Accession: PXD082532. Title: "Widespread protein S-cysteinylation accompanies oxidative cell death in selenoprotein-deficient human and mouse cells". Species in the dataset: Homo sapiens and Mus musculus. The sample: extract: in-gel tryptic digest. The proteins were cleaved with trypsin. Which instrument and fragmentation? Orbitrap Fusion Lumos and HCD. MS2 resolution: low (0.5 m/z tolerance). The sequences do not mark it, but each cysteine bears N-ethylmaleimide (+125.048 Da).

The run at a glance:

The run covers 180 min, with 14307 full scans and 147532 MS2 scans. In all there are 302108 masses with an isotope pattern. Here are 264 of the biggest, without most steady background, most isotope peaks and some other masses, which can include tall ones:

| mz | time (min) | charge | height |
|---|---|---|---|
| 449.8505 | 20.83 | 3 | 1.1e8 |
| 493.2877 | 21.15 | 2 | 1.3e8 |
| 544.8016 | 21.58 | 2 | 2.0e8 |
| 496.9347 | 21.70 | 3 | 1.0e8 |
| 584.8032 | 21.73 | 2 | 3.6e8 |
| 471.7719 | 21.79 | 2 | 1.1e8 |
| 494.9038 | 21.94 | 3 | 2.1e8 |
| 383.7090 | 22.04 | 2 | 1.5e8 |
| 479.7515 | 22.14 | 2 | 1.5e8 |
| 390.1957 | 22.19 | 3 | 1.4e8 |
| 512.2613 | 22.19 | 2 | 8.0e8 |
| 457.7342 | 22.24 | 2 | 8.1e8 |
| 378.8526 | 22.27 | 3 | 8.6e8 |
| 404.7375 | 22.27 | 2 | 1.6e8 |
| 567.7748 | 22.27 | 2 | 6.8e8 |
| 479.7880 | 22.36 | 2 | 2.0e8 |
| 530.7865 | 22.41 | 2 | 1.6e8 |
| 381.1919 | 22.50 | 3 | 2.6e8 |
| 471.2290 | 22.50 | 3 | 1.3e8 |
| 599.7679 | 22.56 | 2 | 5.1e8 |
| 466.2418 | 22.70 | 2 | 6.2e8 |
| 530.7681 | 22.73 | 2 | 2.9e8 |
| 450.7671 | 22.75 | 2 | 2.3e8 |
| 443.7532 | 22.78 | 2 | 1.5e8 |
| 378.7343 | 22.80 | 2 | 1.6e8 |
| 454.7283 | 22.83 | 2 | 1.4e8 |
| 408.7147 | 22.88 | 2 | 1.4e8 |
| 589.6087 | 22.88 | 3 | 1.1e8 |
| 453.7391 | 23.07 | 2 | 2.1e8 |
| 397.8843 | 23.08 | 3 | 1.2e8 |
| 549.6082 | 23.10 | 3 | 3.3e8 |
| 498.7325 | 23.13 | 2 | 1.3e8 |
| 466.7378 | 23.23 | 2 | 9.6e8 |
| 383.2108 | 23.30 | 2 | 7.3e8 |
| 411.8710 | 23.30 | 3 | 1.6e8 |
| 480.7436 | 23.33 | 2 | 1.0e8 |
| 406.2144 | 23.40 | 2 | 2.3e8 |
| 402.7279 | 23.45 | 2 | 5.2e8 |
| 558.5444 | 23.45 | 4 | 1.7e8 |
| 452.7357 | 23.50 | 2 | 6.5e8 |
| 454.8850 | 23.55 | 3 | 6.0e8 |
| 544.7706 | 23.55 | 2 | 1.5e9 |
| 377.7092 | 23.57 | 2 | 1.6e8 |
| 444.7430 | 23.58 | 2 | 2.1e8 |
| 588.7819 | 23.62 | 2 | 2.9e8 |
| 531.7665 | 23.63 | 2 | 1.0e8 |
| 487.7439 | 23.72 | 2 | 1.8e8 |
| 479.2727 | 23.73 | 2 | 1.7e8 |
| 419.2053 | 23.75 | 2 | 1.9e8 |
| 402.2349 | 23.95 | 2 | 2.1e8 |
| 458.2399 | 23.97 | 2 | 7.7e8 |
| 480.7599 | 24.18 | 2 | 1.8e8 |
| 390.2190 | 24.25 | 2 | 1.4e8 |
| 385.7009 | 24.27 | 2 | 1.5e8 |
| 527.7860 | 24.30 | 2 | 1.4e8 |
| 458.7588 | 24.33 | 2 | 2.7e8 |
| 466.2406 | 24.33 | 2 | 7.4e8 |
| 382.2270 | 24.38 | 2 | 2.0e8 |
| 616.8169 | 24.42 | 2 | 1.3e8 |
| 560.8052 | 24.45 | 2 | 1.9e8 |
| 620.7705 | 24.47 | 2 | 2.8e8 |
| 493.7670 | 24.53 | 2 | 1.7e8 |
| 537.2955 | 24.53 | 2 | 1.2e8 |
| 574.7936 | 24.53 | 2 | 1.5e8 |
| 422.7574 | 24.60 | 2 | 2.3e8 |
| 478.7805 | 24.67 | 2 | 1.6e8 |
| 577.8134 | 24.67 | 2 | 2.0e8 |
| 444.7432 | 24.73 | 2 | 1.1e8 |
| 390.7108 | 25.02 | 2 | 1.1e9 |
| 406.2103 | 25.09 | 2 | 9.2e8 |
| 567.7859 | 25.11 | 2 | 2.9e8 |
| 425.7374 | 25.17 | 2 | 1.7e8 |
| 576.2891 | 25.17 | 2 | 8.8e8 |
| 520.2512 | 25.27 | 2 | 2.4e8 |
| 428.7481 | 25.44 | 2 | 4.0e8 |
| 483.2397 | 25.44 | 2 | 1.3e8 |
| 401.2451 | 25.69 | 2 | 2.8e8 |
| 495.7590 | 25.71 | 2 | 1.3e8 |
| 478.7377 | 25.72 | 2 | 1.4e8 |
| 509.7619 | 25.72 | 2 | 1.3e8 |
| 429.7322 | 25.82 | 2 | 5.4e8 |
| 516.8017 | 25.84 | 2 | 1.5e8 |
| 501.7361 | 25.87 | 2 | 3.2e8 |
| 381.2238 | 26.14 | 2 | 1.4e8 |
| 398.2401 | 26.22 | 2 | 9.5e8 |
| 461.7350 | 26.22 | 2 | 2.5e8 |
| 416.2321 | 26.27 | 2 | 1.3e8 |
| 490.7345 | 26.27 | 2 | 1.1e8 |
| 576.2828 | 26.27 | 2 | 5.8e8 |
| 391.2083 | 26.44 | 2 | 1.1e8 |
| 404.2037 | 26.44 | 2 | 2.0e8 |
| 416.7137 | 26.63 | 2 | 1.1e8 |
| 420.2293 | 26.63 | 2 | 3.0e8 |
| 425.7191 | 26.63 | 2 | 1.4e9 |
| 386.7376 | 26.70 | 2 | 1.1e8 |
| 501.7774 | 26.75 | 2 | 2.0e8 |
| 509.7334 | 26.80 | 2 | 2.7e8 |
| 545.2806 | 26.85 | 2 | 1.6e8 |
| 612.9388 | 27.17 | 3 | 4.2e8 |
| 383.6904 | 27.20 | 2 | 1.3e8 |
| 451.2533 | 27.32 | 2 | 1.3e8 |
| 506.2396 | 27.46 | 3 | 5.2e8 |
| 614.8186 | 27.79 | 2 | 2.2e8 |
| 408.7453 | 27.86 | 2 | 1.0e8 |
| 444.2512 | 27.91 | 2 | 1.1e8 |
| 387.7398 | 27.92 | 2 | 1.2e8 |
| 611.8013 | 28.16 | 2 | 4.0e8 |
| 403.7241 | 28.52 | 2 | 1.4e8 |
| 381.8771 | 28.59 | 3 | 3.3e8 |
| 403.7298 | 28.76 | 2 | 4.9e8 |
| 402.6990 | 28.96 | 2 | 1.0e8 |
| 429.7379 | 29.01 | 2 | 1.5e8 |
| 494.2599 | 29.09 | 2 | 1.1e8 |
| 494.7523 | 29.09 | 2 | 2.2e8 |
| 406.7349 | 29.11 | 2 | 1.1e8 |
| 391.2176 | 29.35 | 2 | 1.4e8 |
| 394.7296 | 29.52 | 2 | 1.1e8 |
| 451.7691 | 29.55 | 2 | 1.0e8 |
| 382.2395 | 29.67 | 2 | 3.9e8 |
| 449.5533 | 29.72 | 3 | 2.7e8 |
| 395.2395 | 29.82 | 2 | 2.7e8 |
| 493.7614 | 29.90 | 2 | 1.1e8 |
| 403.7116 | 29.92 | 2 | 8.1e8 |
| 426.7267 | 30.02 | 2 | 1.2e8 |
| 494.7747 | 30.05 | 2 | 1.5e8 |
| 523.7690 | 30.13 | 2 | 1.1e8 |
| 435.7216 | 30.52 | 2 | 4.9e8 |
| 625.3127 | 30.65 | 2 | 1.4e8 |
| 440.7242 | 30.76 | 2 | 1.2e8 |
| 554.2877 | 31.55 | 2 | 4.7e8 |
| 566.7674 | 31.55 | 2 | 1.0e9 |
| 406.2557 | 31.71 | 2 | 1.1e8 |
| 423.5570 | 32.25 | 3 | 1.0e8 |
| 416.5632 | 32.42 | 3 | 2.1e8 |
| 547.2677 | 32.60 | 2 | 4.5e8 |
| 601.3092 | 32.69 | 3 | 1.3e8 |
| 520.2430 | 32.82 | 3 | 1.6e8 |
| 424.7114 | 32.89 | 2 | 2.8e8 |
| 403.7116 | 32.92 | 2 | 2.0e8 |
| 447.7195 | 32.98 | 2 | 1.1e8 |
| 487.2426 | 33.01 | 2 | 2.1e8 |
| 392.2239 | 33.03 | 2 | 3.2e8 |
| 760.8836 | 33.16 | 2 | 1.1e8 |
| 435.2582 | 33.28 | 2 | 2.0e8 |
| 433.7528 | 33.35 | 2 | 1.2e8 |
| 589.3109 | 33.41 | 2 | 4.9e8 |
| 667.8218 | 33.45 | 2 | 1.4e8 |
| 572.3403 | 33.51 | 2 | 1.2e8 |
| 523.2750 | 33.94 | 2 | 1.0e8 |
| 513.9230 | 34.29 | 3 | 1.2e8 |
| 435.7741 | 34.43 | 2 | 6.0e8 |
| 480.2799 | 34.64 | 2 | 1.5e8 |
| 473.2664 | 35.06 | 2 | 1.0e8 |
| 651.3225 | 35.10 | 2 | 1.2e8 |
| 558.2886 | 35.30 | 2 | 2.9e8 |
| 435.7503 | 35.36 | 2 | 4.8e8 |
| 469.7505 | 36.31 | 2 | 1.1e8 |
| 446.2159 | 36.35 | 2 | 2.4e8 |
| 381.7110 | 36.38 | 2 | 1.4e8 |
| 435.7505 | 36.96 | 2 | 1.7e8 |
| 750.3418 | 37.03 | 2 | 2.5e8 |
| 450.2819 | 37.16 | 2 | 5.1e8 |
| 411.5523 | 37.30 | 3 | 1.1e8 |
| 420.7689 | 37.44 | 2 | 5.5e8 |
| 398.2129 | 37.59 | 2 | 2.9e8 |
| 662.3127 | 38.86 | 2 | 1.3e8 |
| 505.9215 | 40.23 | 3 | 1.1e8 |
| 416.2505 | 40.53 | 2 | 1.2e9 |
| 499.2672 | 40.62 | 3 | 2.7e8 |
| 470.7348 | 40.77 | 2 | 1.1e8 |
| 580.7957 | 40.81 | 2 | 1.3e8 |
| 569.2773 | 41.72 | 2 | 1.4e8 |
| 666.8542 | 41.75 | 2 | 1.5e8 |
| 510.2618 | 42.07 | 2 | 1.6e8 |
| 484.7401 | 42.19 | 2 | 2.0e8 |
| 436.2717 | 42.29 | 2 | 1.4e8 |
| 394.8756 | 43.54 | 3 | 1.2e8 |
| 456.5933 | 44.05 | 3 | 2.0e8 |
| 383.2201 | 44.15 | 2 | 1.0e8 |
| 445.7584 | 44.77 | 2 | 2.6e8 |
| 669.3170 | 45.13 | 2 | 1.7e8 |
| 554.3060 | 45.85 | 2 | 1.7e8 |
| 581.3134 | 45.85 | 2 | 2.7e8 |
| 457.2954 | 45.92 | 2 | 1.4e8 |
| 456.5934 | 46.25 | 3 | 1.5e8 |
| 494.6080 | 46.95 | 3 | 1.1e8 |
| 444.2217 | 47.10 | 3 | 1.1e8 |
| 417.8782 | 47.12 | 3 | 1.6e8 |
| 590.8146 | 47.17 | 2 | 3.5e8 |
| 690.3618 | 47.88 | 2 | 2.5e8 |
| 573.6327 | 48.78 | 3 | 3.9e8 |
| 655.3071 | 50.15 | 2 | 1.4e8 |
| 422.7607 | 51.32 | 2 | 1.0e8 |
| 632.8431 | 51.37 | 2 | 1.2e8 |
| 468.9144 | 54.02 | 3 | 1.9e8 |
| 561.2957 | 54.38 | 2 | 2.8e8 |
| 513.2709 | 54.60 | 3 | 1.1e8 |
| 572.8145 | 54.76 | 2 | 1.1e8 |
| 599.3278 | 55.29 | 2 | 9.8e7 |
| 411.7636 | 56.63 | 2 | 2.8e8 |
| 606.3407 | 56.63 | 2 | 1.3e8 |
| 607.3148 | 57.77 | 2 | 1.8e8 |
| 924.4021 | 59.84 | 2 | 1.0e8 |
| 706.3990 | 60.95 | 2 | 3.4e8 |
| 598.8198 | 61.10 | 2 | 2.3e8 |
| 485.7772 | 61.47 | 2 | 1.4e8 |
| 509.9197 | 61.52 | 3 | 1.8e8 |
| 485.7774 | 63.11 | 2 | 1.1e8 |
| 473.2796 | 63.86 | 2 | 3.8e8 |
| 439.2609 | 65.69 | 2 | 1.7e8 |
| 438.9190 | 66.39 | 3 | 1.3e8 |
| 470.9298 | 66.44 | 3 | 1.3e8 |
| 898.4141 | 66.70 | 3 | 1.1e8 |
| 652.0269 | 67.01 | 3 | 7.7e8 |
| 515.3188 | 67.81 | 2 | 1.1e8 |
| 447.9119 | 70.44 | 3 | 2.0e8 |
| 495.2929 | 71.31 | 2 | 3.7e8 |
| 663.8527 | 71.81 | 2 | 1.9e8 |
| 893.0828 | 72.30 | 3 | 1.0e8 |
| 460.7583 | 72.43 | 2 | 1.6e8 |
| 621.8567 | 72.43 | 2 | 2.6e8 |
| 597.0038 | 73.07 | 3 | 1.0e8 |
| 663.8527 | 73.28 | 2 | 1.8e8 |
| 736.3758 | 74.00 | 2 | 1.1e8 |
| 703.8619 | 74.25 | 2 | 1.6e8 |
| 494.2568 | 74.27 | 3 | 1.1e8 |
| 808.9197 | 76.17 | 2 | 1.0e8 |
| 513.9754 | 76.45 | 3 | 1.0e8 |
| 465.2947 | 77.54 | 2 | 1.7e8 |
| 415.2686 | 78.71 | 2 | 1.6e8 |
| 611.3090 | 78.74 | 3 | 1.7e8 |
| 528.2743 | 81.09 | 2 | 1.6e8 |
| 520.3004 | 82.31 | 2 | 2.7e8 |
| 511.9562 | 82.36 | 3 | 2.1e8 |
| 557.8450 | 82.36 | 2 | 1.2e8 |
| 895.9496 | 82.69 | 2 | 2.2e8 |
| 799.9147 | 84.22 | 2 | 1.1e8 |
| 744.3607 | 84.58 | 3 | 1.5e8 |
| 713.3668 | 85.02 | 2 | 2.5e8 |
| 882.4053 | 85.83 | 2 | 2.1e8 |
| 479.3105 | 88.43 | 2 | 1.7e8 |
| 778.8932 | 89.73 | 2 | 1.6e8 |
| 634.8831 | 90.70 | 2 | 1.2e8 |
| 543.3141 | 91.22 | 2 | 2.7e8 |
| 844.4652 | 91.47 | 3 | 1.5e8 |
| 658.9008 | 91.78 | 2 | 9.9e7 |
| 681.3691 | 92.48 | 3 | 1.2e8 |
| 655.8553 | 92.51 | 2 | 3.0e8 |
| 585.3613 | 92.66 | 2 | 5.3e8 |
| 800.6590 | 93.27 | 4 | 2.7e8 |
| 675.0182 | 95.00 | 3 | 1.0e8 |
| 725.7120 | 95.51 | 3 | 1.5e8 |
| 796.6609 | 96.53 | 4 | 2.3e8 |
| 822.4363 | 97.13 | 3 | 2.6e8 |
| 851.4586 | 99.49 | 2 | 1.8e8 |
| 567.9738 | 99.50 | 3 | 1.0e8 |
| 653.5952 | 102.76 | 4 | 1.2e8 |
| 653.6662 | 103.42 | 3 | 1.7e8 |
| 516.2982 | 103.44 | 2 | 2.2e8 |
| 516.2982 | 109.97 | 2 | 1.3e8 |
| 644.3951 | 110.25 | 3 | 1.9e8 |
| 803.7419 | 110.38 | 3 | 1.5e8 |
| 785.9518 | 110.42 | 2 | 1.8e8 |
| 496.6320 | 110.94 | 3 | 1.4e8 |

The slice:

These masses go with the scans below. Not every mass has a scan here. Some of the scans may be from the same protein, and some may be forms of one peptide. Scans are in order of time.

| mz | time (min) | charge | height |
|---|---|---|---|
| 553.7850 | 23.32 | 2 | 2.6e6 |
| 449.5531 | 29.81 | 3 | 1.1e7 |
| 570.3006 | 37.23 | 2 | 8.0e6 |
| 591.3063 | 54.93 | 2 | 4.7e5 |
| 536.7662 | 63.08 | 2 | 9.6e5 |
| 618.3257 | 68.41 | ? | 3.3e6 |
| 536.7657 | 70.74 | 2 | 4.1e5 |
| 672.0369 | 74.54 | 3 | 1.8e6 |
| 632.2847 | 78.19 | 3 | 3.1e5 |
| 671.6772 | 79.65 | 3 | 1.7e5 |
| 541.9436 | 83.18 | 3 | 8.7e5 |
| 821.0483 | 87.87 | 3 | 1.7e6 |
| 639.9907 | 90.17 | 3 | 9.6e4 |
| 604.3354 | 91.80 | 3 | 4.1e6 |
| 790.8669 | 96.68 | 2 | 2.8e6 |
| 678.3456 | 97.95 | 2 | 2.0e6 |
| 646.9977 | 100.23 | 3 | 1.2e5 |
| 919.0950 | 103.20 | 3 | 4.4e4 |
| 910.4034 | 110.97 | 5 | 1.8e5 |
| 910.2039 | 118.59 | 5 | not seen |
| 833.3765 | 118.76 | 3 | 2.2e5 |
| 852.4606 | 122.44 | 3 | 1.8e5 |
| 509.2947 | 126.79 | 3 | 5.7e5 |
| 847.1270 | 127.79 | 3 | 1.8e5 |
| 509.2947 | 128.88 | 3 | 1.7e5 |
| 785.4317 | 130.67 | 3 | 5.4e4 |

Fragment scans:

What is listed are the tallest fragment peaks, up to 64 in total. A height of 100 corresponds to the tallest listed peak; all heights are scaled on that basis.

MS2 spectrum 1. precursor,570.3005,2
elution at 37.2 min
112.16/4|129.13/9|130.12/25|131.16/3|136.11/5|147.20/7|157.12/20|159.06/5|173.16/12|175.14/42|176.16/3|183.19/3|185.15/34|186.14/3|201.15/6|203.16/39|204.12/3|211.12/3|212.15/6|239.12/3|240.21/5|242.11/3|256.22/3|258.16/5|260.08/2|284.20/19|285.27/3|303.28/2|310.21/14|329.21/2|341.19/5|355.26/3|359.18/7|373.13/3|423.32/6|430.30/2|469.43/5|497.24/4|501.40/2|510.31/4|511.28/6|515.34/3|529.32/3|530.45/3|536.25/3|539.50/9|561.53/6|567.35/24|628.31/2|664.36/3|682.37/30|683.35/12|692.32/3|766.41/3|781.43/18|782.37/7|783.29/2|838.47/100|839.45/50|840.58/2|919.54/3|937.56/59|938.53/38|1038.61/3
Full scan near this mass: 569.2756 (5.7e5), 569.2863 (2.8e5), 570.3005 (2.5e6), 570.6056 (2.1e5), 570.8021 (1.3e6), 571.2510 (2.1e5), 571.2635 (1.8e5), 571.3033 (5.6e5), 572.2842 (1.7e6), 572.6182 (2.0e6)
Top hit: TTVGVDGSLYK (0.99)
Protein: Hexokinase-1 (HK1, P19367, Homo sapiens)
Ion assignments: 129.13: y1-18 | 130.12: y1-17 | 136.11: Imm-Y | 147.20: y1 | 175.14: a2 | 185.15: b2-18 | 203.16: b2 | 284.20: b3-18 | 310.21: y2 | 341.19: b4-18 | 359.18: b4 | 423.32: y3 | 430.30: a5 | 469.43: y9^2+ | 510.31: y4 | 567.35: y5 | 664.36: y6-18 | 682.37: y6 | 683.35: y6 M+1 | 781.43: y7 | 782.37: y7 M+1 | 838.47: y8 | 839.45: y8 M+1 | 919.54: y9-18 | 937.56: y9 | 938.53: y9 M+1 | 1038.61: y10

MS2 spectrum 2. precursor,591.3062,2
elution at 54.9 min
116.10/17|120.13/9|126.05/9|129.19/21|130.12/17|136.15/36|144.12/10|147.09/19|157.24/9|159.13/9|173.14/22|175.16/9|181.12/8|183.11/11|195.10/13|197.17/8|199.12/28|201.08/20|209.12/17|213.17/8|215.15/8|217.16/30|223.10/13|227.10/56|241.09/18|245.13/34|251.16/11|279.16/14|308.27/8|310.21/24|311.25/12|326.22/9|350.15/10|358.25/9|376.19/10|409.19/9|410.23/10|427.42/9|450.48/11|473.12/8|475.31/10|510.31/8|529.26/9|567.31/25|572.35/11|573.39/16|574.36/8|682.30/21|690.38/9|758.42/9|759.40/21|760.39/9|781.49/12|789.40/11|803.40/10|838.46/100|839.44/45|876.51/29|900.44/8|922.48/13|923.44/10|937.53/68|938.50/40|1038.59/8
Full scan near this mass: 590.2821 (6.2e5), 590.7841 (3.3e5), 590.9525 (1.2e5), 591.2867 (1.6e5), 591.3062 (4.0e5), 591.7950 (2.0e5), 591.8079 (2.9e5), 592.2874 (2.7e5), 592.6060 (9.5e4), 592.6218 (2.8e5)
Compared with scan 1, this peptide measures about 42.01 Da heavier. The peaks in common include that scan's y2, y4, y5, y6, y7, y8, y9 and y10. Shifted by that mass: that scan's b2 to 245.13.
Top hit: [Acetyl]-TTVGVDGSLYK (0.80)
Protein: Hexokinase-1 (HK1, P19367, Homo sapiens), if the peptide is right
Ion assignments: 116.10: a1 | 129.19: y1-18 | 136.15: Imm-Y | 144.12: b1 | 147.09: y1 | 217.16: a2 | 227.10: b2-18 | 245.13: b2 | 310.21: y2 | 326.22: b3-18 | 510.31: y4 | 567.31: y5 | 682.30: y6 | 759.40: b8 | 760.39: b8 M+1 | 781.49: y7 | 838.46: y8 | 839.44: y8 M+1 | 937.53: y9 | 938.50: y9 M+1 | 1038.59: y10

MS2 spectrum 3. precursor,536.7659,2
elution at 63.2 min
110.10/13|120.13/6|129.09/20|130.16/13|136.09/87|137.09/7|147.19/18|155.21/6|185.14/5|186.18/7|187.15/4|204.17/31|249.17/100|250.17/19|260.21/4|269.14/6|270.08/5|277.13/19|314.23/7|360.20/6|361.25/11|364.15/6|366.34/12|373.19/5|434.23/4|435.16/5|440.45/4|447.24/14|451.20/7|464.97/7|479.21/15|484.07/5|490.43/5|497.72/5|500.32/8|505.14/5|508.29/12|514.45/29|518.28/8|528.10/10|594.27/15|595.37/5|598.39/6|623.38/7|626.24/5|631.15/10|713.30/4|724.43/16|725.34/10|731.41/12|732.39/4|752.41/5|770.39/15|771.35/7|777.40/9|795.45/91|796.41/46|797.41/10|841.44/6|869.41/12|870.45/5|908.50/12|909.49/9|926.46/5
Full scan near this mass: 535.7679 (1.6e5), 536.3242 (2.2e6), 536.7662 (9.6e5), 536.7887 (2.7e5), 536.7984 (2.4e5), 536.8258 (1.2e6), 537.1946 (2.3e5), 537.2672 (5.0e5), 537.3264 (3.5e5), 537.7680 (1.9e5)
Top hit: CLHFSGVGK (0.99)
Protein: RCC1-like G exchanging factor-like protein (RCC1L, Q96I51, Homo sapiens)
Ion assignments: 110.10: Imm-H | 120.13: Imm-F | 129.09: y1-18 | 147.19: y1 | 186.18: y2-18 | 204.17: y2 | 314.23: a2 | 360.20: y4 | 366.34: y7^2+ | 447.24: y5 | 451.20: a3 | 479.21: b3 | 528.10: p-18^2+ | 594.27: y6 | 595.37: y6 M+1 | 626.24: b4 | 713.30: b5 | 731.41: y7 | 732.39: y7 M+1 | 752.41: b6-18 | 770.39: b6 | 771.35: b6 M+1 | 841.44: a7 | 869.41: b7 | 870.45: b7 M+1 | 908.50: b8-18 | 926.46: b8

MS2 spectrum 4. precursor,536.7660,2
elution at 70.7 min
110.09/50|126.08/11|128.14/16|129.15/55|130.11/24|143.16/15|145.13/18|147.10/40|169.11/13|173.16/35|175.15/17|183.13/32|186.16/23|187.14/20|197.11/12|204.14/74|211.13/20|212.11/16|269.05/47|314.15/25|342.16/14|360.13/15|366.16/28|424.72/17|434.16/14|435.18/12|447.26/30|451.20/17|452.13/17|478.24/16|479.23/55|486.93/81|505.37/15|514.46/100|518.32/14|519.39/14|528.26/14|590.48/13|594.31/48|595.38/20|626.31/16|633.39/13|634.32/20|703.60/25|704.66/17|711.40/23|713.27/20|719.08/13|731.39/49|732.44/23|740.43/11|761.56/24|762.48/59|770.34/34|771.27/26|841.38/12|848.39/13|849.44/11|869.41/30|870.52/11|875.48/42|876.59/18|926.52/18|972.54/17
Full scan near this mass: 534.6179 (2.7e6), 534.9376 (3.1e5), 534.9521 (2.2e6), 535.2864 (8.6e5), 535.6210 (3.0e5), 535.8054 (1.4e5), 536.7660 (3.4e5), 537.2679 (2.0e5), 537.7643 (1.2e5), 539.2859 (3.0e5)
The same precursor as scan 3, but 8 min later. The peaks in common include scan 3's b8, y1, y2, y4, y5, y6, y7 and y7^2+.
Top hit: CLHFSGVGK (0.99)
Protein: RCC1-like G exchanging factor-like protein (RCC1L, Q96I51, Homo sapiens)
Ion assignments: 110.09: Imm-H | 129.15: y1-18 | 147.10: y1 | 186.16: y2-18 | 204.14: y2 | 314.15: a2 | 342.16: b2 | 360.13: y4 | 366.16: y7^2+ | 447.26: y5 | 451.20: a3 | 479.23: b3 | 594.31: y6 | 595.38: y6 M+1 | 626.31: b4 | 713.27: b5 | 731.39: y7 | 732.44: y7 M+1 | 770.34: b6 | 841.38: a7 | 869.41: b7 | 870.52: b7 M+1 | 926.52: b8

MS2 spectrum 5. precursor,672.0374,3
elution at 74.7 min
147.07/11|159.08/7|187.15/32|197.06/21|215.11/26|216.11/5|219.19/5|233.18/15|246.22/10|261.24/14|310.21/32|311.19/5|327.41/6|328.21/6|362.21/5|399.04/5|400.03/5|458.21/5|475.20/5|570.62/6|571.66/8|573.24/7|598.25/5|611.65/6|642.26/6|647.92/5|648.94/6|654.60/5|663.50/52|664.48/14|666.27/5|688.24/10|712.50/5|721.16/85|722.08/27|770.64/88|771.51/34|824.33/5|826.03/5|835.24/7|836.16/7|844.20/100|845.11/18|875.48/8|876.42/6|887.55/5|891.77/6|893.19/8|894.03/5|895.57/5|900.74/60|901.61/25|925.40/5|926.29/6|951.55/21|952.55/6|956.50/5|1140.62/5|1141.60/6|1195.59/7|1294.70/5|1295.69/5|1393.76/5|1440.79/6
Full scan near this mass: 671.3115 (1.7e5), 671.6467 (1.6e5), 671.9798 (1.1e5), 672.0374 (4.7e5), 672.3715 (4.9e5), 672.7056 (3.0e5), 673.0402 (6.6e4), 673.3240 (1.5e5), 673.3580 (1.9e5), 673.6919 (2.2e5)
Top hit: LTLFVN[Deamidated]GQPRPLESSQVK (0.90)
Protein: Protein TFG (TFG, Q92734, Homo sapiens)
Ion assignments: 147.07: y1 | 187.15: a2 | 197.06: b2-18 | 215.11: b2 | 246.22: y2 | 310.21: b3-18 | 475.20: b4 | 663.50: y12^2+ | 666.27: p-18^3+ | 721.16: y13^2+ | 770.64: y14^2+ | 844.20: y15^2+ | 887.55: y8 | 900.74: y16^2+ | 1140.62: y10 | 1440.79: y13

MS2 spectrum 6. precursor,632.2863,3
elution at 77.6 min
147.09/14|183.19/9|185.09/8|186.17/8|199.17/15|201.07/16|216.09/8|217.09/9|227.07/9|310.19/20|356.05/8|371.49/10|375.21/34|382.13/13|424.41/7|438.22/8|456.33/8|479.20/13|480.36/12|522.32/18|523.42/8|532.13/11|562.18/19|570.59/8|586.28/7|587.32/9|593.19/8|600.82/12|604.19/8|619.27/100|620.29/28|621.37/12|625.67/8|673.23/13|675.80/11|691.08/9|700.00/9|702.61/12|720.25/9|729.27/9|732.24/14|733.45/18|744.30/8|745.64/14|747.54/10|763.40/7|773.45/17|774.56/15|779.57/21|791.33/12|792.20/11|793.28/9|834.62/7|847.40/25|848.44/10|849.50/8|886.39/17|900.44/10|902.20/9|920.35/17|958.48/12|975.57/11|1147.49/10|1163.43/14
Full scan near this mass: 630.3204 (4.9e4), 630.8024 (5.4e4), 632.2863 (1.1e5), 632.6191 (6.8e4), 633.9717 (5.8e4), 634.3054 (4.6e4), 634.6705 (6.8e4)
Top hit: YNFHGTAEQDLPFCK (0.99)
Protein: Tyrosine-protein kinase CSK (CSK, P41240, Homo sapiens)
Ion assignments: 147.09: y1 | 310.19: b5^2+ or y4^2+ | 375.21: y2 | 424.41: y6^2+ | 522.32: y3 | 523.42: y3 M+1 | 562.18: b4 | 619.27: y4 or b5 | 720.25: b6 | 732.24: y5 | 791.33: b7 | 847.40: y6 | 848.44: y6 M+1 | 920.35: b8 | 975.57: y7 | 1163.43: b10

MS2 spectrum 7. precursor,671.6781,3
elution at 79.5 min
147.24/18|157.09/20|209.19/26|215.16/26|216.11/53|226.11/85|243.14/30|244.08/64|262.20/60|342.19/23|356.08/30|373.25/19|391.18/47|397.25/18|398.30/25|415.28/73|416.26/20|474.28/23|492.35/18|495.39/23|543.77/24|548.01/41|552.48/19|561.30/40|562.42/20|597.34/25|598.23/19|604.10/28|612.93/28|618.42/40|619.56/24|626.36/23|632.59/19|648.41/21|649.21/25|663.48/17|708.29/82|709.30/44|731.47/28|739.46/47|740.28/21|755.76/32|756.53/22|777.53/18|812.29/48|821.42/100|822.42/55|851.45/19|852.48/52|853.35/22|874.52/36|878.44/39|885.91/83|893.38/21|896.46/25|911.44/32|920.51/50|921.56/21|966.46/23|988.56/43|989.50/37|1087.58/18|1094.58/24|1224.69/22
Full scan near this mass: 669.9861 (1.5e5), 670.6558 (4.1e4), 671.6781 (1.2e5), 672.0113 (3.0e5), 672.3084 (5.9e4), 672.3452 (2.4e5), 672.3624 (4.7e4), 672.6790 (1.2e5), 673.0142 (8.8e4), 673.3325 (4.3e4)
Top hit: NEFITLAHVNPQSFPGNK (0.99)
Protein: Poly(A) polymerase gamma (Papolg, Q6PCL9, Mus musculus)
Ion assignments: 147.24: y1 | 216.11: a2 | 226.11: b2-18 | 243.14: y2-18 | 244.08: b2 | 373.25: b3-18 | 391.18: b3 | 397.25: y4-18 | 398.30: y4-17 | 415.28: y4 | 416.26: y4 M+1 | 561.30: b10-18^2+ | 612.93: y11^2+ | 648.41: y12^2+ | 755.76: y14^2+ | 777.53: y7 | 812.29: y15^2+ | 874.52: y8 | 885.91: y16^2+ | 988.56: y9 | 1087.58: y10 | 1224.69: y11

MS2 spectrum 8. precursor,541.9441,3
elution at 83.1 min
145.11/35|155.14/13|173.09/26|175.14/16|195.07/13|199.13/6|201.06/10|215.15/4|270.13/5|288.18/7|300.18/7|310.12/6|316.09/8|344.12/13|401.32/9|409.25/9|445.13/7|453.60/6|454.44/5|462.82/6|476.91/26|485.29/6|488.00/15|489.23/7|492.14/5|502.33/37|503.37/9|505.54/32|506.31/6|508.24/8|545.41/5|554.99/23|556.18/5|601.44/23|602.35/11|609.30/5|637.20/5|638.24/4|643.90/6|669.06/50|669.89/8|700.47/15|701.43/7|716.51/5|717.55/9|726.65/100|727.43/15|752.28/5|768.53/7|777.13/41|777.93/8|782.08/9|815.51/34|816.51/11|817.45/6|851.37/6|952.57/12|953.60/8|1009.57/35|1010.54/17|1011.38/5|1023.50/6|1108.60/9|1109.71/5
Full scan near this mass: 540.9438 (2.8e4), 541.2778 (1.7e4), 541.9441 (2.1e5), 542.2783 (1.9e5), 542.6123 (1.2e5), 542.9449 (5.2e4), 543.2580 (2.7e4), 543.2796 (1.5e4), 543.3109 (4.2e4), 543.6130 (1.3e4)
Top hit: ATDCVGHDVVTLLR (0.99)
Protein: Hexokinase-1 (HK1, P19367, Homo sapiens)
Ion assignments: 145.11: a2 | 155.14: b2-18 | 173.09: b2 | 175.14: y1 | 201.06: y3^2+ | 401.32: y3 | 462.82: b8^2+ | 476.91: y8^2+ | 485.29: y4-17 | 502.33: y4 | 503.37: y4 M+1 | 505.54: y9^2+ | 554.99: y10^2+ | 601.44: y5 | 602.35: y5 M+1 | 669.06: y11^2+ or b12^2+ | 700.47: y6 | 701.43: y6 M+1 | 717.55: y12-18^2+ | 726.65: y12^2+ | 777.13: y13^2+ | 815.51: y7 | 816.51: y7 M+1 | 952.57: y8 | 953.60: y8 M+1 | 1009.57: y9 | 1010.54: y9 M+1 | 1023.50: b9 | 1108.60: y10 | 1109.71: y10 M+1

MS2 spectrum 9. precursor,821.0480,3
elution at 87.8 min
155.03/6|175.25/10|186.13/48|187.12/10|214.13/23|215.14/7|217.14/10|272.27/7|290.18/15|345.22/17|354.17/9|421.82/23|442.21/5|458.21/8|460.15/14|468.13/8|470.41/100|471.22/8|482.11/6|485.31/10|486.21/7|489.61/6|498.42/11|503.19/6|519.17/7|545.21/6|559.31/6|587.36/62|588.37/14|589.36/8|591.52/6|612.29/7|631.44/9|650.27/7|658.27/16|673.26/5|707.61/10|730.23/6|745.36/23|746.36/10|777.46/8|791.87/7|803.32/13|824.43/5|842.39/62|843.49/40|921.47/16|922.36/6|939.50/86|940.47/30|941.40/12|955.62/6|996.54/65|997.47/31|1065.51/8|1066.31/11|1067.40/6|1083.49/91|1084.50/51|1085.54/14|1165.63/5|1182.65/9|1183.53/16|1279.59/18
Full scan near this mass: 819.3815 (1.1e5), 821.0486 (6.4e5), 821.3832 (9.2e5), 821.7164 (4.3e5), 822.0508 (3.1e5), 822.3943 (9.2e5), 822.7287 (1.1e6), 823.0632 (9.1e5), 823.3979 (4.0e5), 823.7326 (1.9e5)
Top hit: NVMSAFGLTDDQVSGPPSAPAEDR (0.99)
Protein: Protein TFG (TFG, Q92734, Homo sapiens)
Ion assignments: 175.25: y1 | 186.13: a2 | 214.13: b2 | 272.27: y2-18 | 290.18: y2 | 345.22: b3 | 354.17: b7^2+ | 421.82: y8^2+ | 470.41: y9^2+ | 485.31: b5-18 | 503.19: b5 | 587.36: y5 | 588.37: y5 M+1 | 631.44: b12-18^2+ | 650.27: b6 | 658.27: y6 | 745.36: y7 | 746.36: y7 M+1 | 803.32: b8-17 | 824.43: y8-18 | 842.39: y8 | 843.49: y8 M+1 | 921.47: b9 | 922.36: b9 M+1 | 939.50: y9 | 940.47: y9 M+1 | 996.54: y10 | 997.47: y10 M+1 | 1065.51: y11-18 | 1083.49: y11 | 1084.50: y11 M+1 | 1182.65: y12 | 1279.59: b12

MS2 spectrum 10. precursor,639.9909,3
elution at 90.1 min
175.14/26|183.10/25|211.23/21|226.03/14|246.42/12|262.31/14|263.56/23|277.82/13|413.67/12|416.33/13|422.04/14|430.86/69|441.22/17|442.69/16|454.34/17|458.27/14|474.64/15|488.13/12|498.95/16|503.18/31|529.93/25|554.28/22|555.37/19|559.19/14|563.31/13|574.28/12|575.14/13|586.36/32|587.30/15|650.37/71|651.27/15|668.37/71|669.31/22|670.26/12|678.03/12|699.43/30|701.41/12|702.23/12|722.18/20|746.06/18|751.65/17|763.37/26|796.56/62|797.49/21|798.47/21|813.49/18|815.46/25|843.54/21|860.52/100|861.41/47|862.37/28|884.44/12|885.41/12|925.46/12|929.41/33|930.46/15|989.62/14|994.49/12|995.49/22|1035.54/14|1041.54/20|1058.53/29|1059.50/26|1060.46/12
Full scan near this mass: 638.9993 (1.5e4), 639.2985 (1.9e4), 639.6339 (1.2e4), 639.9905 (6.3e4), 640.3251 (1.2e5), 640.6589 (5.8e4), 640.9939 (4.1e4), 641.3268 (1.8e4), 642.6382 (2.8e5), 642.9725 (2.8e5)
Top hit: IPM[Oxidation]PVNFNEPLSM[Oxidation]LQR (0.99)
Protein: Oxysterol-binding protein 1 (OSBP, P22059, Homo sapiens) (or a close relative)
Ion assignments: 175.14: y1 | 211.23: b2 | 416.33: y3 | 430.86: y7^2+ | 529.93: b9^2+ | 554.28: b5 | 563.31: y4 | 650.37: y5 | 651.27: y5 M+1 | 668.37: b6 | 669.31: b6 M+1 | 763.37: y6 | 815.46: b7 | 860.52: y7 | 861.41: y7 M+1 | 929.41: b8 | 930.46: b8 M+1 | 989.62: y8 | 1058.53: b9

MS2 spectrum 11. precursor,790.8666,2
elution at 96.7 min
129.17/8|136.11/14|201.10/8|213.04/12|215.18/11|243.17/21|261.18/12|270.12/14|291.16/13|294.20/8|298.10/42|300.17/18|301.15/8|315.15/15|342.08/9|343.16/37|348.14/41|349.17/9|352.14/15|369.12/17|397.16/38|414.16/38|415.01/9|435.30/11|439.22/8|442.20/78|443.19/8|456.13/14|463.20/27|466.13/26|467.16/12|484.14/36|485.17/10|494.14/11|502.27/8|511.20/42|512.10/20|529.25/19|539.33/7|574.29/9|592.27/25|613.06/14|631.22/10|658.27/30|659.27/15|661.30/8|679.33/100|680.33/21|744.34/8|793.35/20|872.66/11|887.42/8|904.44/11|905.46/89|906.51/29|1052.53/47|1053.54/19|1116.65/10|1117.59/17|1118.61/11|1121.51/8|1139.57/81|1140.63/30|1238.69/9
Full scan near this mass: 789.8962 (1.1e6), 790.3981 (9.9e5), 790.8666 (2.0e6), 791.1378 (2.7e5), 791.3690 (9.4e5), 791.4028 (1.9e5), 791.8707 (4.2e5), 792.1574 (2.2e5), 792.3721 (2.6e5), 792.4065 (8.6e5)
Top hit: CNVSFLLSEDGSGK (0.99)
Protein: Hexokinase-1 (HK1, P19367, Homo sapiens)
Ion assignments: 129.17: y1-18 | 201.10: a1 | 291.16: y3 | 315.15: a2 | 343.16: b2 | 348.14: y4 | 397.16: y8^2+ | 414.16: a3 | 442.20: b3 | 443.19: b3 M+1 | 463.20: y5 | 511.20: b4-18 | 529.25: b4 | 574.29: y6-18 | 592.27: y6 | 658.27: b5-18 | 661.30: y7-18 | 679.33: y7 | 680.33: y7 M+1 | 887.42: y9-18 | 905.46: y9 | 906.51: y9 M+1 | 1052.53: y10 | 1053.54: y10 M+1 | 1139.57: y11 | 1140.63: y11 M+1 | 1238.69: y12

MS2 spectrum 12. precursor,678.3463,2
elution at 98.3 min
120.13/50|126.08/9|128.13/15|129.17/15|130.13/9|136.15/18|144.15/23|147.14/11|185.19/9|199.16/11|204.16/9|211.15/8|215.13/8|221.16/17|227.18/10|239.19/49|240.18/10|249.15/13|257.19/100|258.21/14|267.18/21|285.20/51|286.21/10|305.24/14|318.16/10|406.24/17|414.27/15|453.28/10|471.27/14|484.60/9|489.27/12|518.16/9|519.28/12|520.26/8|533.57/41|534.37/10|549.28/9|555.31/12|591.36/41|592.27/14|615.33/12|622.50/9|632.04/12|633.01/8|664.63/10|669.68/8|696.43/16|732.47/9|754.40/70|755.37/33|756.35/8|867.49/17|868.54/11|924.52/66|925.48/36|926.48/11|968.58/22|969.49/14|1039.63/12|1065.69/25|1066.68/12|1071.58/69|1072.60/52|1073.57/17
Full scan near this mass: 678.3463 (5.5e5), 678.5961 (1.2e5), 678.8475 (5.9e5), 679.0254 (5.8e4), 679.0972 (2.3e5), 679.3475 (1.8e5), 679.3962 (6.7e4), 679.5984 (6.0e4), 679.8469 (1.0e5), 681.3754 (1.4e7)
Top hit: [Acetyl]-EIFGLYGQTTGK (0.75)
Protein: Small COPII coat GTPase SAR1A (SAR1A, Q9NR31, Homo sapiens), if the peptide is right
Ion assignments: 120.13: Imm-F | 129.17: y1-18 | 136.15: Imm-Y | 144.15: a1 | 147.14: y1 | 204.16: y2 | 257.19: a2 | 267.18: b2-18 | 285.20: b2 | 305.24: y3 | 406.24: y4 | 414.27: b3-18 | 471.27: b4-18 | 489.27: b4 | 591.36: y6 | 592.27: y6 M+1 | 754.40: y7 | 755.37: y7 M+1 | 867.49: y8 | 868.54: y8 M+1 | 924.52: y9 | 925.48: y9 M+1 | 1071.58: y10 | 1072.60: y10 M+1

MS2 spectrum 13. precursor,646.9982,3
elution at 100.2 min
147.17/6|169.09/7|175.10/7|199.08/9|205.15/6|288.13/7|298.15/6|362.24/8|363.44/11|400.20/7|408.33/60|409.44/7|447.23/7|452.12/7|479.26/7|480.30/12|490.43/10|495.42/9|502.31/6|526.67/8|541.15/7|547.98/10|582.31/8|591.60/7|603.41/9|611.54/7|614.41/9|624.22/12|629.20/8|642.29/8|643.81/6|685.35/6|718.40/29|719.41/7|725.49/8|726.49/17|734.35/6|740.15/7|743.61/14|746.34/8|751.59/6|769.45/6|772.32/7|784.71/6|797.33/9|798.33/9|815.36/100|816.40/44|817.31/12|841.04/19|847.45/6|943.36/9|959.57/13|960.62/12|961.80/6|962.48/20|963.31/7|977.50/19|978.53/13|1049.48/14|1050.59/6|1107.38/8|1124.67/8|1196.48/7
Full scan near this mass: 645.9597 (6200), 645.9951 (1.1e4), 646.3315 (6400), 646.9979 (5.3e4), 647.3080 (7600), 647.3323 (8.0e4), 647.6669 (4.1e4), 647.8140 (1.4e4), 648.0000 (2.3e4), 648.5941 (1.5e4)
Top hit: KLPVGFTFSFPCQQSK (0.99)
Protein: Hexokinase-1 (HK1, P19367, Homo sapiens)
Ion assignments: 147.17: y1 | 362.24: y3 | 408.33: y6^2+ | 480.30: b9-18^2+ | 490.43: y4 | 495.42: b5 | 611.54: b11^2+ | 614.41: a6 | 642.29: b6 | 718.40: y5 | 719.41: y5 M+1 | 726.49: b7-17 | 743.61: b7 | 751.59: y12^2+ | 797.33: y6-18 | 798.33: y6-17 | 815.36: y6 | 816.40: y6 M+1 | 959.57: b9-18 | 962.48: y7 | 963.31: y7 M+1 | 977.50: b9 | 978.53: b9 M+1 | 1049.48: y8 | 1050.59: y8 M+1 | 1124.67: b10 | 1196.48: y9

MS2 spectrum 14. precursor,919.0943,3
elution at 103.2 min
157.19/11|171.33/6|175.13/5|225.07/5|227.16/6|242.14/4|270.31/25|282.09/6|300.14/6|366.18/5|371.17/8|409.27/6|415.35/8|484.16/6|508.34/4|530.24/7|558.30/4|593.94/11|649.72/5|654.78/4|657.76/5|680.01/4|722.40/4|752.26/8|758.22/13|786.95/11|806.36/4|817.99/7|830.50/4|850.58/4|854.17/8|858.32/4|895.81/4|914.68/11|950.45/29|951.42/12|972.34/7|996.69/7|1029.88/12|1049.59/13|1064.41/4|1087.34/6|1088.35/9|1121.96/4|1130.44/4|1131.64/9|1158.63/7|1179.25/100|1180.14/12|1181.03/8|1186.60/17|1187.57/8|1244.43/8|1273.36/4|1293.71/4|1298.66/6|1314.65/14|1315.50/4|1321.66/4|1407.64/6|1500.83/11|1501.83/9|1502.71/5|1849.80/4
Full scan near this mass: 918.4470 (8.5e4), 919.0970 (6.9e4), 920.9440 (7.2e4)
Top hit: LGVEPSDDDCVSVQHVCTIVSFR (0.99)
Protein: Hexokinase-1 (HK1, P19367, Homo sapiens)
Ion assignments: 157.19: y1-18 | 175.13: y1 | 242.14: a3 | 270.31: b3 | 371.17: a4 | 409.27: y3 | 508.34: y4 | 593.94: y9^2+ | 657.76: y10^2+ | 722.40: y6 | 854.17: b15^2+ | 914.68: y14^2+ | 950.45: y7 | 951.42: y7 M+1 | 1029.88: y16^2+ | 1049.59: y8 | 1130.44: y18^2+ | 1179.25: y19^2+ | 1186.60: y9 | 1187.57: y9 M+1 | 1314.65: y10 | 1315.50: y10 M+1 | 1321.66: y22^2+ | 1500.83: y12 | 1501.83: y12 M+1

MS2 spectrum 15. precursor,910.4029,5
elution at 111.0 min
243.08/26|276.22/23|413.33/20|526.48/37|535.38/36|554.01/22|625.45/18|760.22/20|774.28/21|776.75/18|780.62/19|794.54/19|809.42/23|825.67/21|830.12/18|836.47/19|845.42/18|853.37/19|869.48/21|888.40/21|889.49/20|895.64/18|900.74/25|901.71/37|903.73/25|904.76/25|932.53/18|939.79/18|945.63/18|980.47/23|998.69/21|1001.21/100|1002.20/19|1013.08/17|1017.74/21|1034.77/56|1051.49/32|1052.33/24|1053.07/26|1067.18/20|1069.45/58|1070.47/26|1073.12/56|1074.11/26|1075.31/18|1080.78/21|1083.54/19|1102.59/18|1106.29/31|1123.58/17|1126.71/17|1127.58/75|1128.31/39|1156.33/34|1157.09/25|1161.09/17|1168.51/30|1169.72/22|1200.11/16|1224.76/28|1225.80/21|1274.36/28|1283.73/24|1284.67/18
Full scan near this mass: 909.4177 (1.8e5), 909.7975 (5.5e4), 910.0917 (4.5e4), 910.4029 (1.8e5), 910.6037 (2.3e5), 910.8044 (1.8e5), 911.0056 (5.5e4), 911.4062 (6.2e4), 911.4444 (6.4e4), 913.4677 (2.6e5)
Top hit: NQNVHMESEVYDTPENIVHGSGSQLFDHVAECLGDFM[Oxidation]EK as its M+1 isotope (0.85)
Protein: Hexokinase-1 (HK1, P19367, Homo sapiens)
Ion assignments: 243.08: b2 | 276.22: y2 | 535.38: b9^2+ | 774.28: b13^2+ | 794.54: b21^3+ | 853.37: b7 | 1001.21: b17^2+ or y26^3+ | 1034.77: y27^3+ | 1051.49: b9-18 | 1052.33: b9-18 M+1 | 1069.45: b9 | 1070.47: b9 M+1 | 1073.12: y28^3+ | 1083.54: y8 | 1127.58: y19^2+ | 1156.33: y20^2+ | 1168.51: b10 | 1224.76: y21^2+ | 1274.36: y22^2+ | 1283.73: y10 | 1284.67: y10 M+1

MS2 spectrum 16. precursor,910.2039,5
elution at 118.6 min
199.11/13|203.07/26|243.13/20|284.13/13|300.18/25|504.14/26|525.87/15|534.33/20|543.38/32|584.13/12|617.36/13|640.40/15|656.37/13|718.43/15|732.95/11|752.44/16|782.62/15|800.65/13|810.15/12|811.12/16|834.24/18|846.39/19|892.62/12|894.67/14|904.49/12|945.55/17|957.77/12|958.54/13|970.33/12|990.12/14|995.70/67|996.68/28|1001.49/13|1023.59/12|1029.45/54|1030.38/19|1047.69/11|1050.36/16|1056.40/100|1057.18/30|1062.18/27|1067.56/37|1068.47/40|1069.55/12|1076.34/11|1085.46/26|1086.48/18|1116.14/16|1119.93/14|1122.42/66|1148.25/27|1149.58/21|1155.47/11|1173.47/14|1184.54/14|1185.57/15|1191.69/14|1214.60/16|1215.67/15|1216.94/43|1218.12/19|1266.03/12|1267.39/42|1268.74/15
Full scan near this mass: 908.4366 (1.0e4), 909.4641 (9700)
Top hit: NQNVHM[Oxidation]ESEVYDTPENIVHGSGSQLFDHVAECLGDFMEK (0.90)
Protein: Hexokinase-1 (HK1, P19367, Homo sapiens)
Ion assignments: 243.13: b2 | 534.33: y8^2+ or b9-18^2+ | 543.38: b9^2+ | 782.62: b13^2+ | 810.15: y13^2+ | 995.70: y26^3+ | 1029.45: y27^3+ | 1047.69: y17^2+ | 1067.56: y8 | 1068.47: b9-17 | 1069.55: b9-17 M+1 | 1085.46: b9 | 1086.48: b9 M+1 | 1119.93: y19^2+ | 1148.25: y20^2+ | 1184.54: b10 | 1216.94: y21^2+ | 1266.03: y22^2+ | 1267.39: y10

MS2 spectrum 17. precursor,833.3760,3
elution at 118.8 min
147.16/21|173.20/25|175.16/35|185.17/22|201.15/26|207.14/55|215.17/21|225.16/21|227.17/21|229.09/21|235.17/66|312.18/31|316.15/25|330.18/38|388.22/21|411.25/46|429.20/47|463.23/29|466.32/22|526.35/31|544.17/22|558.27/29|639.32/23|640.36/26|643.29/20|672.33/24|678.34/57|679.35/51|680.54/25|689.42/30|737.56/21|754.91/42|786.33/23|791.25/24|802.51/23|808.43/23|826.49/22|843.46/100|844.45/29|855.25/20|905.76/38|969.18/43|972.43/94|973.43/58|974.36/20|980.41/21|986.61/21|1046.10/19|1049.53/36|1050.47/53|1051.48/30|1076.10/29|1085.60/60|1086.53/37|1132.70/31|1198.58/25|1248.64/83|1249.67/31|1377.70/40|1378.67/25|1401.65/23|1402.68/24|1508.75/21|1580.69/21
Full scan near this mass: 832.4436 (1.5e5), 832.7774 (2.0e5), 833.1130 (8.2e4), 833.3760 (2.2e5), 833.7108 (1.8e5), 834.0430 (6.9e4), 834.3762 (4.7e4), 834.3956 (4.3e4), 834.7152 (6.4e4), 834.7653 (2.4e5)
Top hit: FSLDVCEAMEYLEGNNFVHR (0.99)
Protein: Tyrosine-protein kinase CSK (CSK, P41240, Homo sapiens)
Ion assignments: 175.16: y1 | 207.14: a2 | 235.17: b2 | 312.18: y2 | 330.18: b3-18 | 411.25: y3 | 463.23: b4 | 558.27: y4 | 672.33: y5 | 689.42: y11^2+ | 754.91: y12^2+ | 786.33: y6 | 826.49: y7-17 | 843.46: y7 | 844.45: y7 M+1 | 855.25: y14^2+ | 969.18: y15^2+ | 972.43: y8 | 973.43: y8 M+1 | 1076.10: y17^2+ | 1085.60: y9 | 1086.53: y9 M+1 | 1132.70: y18^2+ | 1248.64: y10 | 1249.67: y10 M+1 | 1377.70: y11 | 1378.67: y11 M+1 | 1508.75: y12

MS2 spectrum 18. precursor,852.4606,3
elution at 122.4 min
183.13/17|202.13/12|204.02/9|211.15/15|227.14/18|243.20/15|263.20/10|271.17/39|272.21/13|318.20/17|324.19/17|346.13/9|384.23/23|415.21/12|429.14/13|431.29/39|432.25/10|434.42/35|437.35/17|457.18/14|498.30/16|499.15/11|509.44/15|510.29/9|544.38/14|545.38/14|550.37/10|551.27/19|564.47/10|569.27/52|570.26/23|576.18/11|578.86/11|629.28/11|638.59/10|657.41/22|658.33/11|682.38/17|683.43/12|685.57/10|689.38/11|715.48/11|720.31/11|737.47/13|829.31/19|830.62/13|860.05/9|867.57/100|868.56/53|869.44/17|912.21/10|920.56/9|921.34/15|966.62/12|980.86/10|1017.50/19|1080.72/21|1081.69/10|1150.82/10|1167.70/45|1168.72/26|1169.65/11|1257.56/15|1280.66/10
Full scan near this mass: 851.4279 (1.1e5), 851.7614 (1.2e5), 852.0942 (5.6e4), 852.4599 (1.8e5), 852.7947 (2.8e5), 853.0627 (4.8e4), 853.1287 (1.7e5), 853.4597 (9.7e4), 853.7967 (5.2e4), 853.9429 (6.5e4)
Top hit: [Acetyl]-VELNALM[Oxidation]TDETISNVPILILGNK (0.85)
Protein: Small COPII coat GTPase SAR1A (SAR1A, Q9NR31, Homo sapiens)
Ion assignments: 243.20: y2-18 or a2 | 271.17: b2 | 318.20: y3 | 384.23: b3 | 431.29: y4 | 432.25: y4 M+1 | 434.42: y8^2+ | 498.30: b4 | 544.38: y5 | 551.27: b5-18 | 569.27: b5 | 570.26: b5 M+1 | 629.28: b11-18^2+ | 638.59: b11^2+ | 657.41: y6 | 658.33: y6 M+1 | 682.38: b6 | 867.57: y8 | 868.56: y8 M+1 | 966.62: y9 | 1017.50: a9 | 1080.72: y10 | 1081.69: y10 M+1 | 1167.70: y11 | 1168.72: y11 M+1 | 1257.56: b11-18 | 1280.66: y12

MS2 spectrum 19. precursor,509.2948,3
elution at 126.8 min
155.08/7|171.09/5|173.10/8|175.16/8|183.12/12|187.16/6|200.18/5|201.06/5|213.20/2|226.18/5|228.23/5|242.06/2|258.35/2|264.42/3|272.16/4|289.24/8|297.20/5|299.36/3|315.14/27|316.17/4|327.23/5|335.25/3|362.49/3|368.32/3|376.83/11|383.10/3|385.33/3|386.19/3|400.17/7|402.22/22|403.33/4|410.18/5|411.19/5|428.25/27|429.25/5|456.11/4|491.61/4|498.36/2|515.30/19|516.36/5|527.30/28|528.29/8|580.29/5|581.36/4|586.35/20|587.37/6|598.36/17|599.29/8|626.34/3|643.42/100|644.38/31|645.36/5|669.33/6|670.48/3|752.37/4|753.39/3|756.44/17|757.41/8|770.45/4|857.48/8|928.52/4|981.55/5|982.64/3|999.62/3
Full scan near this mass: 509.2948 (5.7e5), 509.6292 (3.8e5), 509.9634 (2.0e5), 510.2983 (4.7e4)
Top hit: [Acetyl]-SANLVAATLGAILNR (0.80)
Protein: Hexokinase-1 (HK1, P19367, Homo sapiens), if the peptide is right
Ion assignments: 173.10: a2 | 175.16: y1 | 183.12: b2-18 | 201.06: b2 | 272.16: y2-17 | 289.24: y2 | 297.20: b3-18 | 315.14: b3 | 335.25: b7^2+ | 376.83: b8-18^2+ | 402.22: y3 | 403.33: y3 M+1 | 410.18: b4-18 | 428.25: b4 | 498.36: y4-17 | 515.30: y4 | 516.36: y4 M+1 | 527.30: b5 | 528.29: b5 M+1 | 580.29: b6-18 | 586.35: y5 | 587.37: y5 M+1 | 598.36: b6 | 599.29: b6 M+1 | 626.34: y6-17 | 643.42: y6 | 644.38: y6 M+1 | 669.33: b7 | 670.48: b7 M+1 | 752.37: b8-18 | 756.44: y7 | 757.41: y7 M+1 | 770.45: b8 | 857.48: y8 | 928.52: y9 | 981.55: y10-18 | 982.64: y10-18 M+1 | 999.62: y10

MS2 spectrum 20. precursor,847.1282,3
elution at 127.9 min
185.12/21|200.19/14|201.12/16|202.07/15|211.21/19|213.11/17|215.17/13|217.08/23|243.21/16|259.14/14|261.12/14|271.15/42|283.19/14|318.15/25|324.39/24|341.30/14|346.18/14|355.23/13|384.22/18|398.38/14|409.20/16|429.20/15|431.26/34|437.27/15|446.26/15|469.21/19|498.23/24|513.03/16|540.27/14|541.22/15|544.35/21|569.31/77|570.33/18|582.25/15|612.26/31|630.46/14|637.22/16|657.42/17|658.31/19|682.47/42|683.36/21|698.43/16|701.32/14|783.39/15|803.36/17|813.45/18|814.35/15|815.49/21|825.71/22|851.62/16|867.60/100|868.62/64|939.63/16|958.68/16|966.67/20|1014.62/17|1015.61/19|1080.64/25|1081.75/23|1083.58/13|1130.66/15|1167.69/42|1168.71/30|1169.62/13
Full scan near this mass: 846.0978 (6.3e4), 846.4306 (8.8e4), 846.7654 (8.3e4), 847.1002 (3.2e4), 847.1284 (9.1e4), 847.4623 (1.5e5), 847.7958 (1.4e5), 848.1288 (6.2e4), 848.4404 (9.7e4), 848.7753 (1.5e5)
Against scan 18, the neutral mass is about 16.00 Da lighter. Recurring here: that scan's y3, y4, y5, y6, y8, y9, y10 and y11. Moved by the same mass, divided by the ion's charge: scan 18's b11^2+ to 630.46.
Top hit: [Acetyl]-VELNALMTDETISNVPILILGNK (0.90)
Protein: Small COPII coat GTPase SAR1A (SAR1A, Q9NR31, Homo sapiens)
Ion assignments: 243.21: a2 or y2-18 | 261.12: y2 | 271.15: b2 | 318.15: y3 | 384.22: b3 | 431.26: y4 | 498.23: b4 | 544.35: y5 | 569.31: b5 | 570.33: b5 M+1 | 630.46: b11^2+ | 657.42: y6 | 682.47: b6 | 683.36: b6 M+1 | 813.45: b7 or y15^2+ | 867.60: y8 | 868.62: y8 M+1 | 966.67: y9 | 1080.64: y10 | 1167.69: y11 | 1168.71: y11 M+1

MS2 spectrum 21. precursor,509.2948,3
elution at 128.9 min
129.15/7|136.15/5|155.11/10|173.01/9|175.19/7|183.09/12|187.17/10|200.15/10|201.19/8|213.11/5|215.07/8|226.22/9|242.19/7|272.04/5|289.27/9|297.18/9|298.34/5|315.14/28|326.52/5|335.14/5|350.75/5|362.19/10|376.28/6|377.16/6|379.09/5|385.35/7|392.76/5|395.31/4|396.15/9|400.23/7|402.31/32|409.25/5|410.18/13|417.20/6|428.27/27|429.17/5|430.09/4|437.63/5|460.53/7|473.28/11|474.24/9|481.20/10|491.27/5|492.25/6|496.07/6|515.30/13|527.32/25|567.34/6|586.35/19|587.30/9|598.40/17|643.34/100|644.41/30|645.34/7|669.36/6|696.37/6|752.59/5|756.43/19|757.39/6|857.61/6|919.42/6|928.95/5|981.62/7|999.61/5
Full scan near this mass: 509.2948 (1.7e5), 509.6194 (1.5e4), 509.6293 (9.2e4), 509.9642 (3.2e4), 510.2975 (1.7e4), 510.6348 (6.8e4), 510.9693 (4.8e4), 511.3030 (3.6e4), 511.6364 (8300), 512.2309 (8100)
Top hit: [Acetyl]-SANLVAATLGAILNR (0.80)
Protein: Hexokinase-1 (HK1, P19367, Homo sapiens), if the peptide is right
Ion assignments: 175.19: y1 | 183.09: b2-18 | 289.27: y2 | 297.18: b3-18 | 315.14: b3 | 400.23: a4 | 402.31: y3 | 410.18: b4-18 | 428.27: b4 | 429.17: b4 M+1 | 515.30: y4 | 527.32: b5 | 586.35: y5 | 587.30: y5 M+1 | 598.40: b6 | 643.34: y6 | 644.41: y6 M+1 | 669.36: b7 | 756.43: y7 | 757.39: y7 M+1 | 857.61: y8 | 981.62: y10-18 | 999.61: y10

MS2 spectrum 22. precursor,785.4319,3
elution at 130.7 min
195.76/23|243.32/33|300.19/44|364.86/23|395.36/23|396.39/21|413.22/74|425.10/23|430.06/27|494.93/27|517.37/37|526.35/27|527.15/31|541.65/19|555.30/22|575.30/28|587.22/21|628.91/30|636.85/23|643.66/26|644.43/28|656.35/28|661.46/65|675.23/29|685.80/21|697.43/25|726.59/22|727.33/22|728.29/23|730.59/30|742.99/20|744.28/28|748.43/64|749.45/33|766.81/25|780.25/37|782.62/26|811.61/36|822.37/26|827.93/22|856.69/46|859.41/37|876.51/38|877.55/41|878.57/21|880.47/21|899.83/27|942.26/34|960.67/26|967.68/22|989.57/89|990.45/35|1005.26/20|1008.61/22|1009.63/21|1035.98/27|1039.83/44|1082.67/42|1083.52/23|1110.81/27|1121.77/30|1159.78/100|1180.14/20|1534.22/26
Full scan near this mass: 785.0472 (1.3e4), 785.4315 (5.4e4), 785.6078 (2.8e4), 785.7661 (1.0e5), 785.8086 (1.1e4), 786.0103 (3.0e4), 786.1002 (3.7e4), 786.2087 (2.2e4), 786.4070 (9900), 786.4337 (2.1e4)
Top hit: [Acetyl]-EQLLEALQDLGLLQSGSISGLK (0.65)
Protein: U8 snoRNA-decapping enzyme (NUDT16, Q96DE0, Homo sapiens), if the peptide is right
Ion assignments: 300.19: b2 | 413.22: b3 | 517.37: y5 | 526.35: b4 | 636.85: y13^2+ | 644.43: y7-17 | 661.46: y7 | 748.43: y8 | 749.45: y8 M+1 | 822.37: b7-17 | 876.51: y9 | 989.57: y10 | 990.45: y10 M+1 | 1082.67: b9 | 1083.52: b9 M+1 | 1159.78: y12

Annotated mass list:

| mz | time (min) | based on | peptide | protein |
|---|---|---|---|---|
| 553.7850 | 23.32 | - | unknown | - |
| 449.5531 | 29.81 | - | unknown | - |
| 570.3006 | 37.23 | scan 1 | TTVGVDGSLYK | HK1 |
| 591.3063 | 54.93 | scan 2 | [Acetyl]-TTVGVDGSLYK (uncertain) | HK1, if the peptide is right |
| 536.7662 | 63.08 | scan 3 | CLHFSGVGK | RCC1L |
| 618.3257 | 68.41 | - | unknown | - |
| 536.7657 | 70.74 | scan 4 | CLHFSGVGK | RCC1L |
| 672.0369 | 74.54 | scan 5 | LTLFVN[Deamidated]GQPRPLESSQVK | TFG |
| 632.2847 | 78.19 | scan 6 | YNFHGTAEQDLPFCK | CSK |
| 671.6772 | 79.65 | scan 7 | NEFITLAHVNPQSFPGNK | Papolg |
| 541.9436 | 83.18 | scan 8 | ATDCVGHDVVTLLR | HK1 |
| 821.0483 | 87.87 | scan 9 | NVMSAFGLTDDQVSGPPSAPAEDR | TFG |
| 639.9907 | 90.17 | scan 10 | IPM[Oxidation]PVNFNEPLSM[Oxidation]LQR | OSBP (or a close relative) |
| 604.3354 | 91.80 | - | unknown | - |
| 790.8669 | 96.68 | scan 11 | CNVSFLLSEDGSGK | HK1 |
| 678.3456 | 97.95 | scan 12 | [Acetyl]-EIFGLYGQTTGK (uncertain) | SAR1A, if the peptide is right |
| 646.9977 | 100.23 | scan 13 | KLPVGFTFSFPCQQSK | HK1 |
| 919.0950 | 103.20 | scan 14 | LGVEPSDDDCVSVQHVCTIVSFR | HK1 |
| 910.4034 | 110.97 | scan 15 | NQNVHMESEVYDTPENIVHGSGSQLFDHVAECLGDFM[Oxidation]EK as its M+1 isotope | HK1 |
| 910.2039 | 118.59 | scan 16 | NQNVHM[Oxidation]ESEVYDTPENIVHGSGSQLFDHVAECLGDFMEK | HK1 |
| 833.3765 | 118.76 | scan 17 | FSLDVCEAMEYLEGNNFVHR | CSK |
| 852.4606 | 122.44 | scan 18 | [Acetyl]-VELNALM[Oxidation]TDETISNVPILILGNK | SAR1A |
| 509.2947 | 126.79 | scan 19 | [Acetyl]-SANLVAATLGAILNR (uncertain) | HK1, if the peptide is right |
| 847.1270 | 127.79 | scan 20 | [Acetyl]-VELNALMTDETISNVPILILGNK | SAR1A |
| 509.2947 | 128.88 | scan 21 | [Acetyl]-SANLVAATLGAILNR (uncertain) | HK1, if the peptide is right |
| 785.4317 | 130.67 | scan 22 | [Acetyl]-EQLLEALQDLGLLQSGSISGLK (uncertain) | NUDT16, if the peptide is right |

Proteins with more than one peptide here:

- Scans 1, 8, 11, 13, 14, 15 and 16: 6 peptides of Hexokinase-1 (HK1, P19367, Homo sapiens). These scans cover residues 102-140, 147-162, 359-381, 408-418, 625-638 and 886-899 of its 917 residues. Scans 2, 19 and 21 may belong here too.
- Scans 5 and 9: 2 peptides of Protein TFG (TFG, Q92734, Homo sapiens). These scans cover residues 86-103 and 180-203 of its 400 residues.
- Scans 6 and 17: 2 peptides of Tyrosine-protein kinase CSK (CSK, P41240, Homo sapiens). These scans cover residues 18-32 and 294-313 of its 450 residues.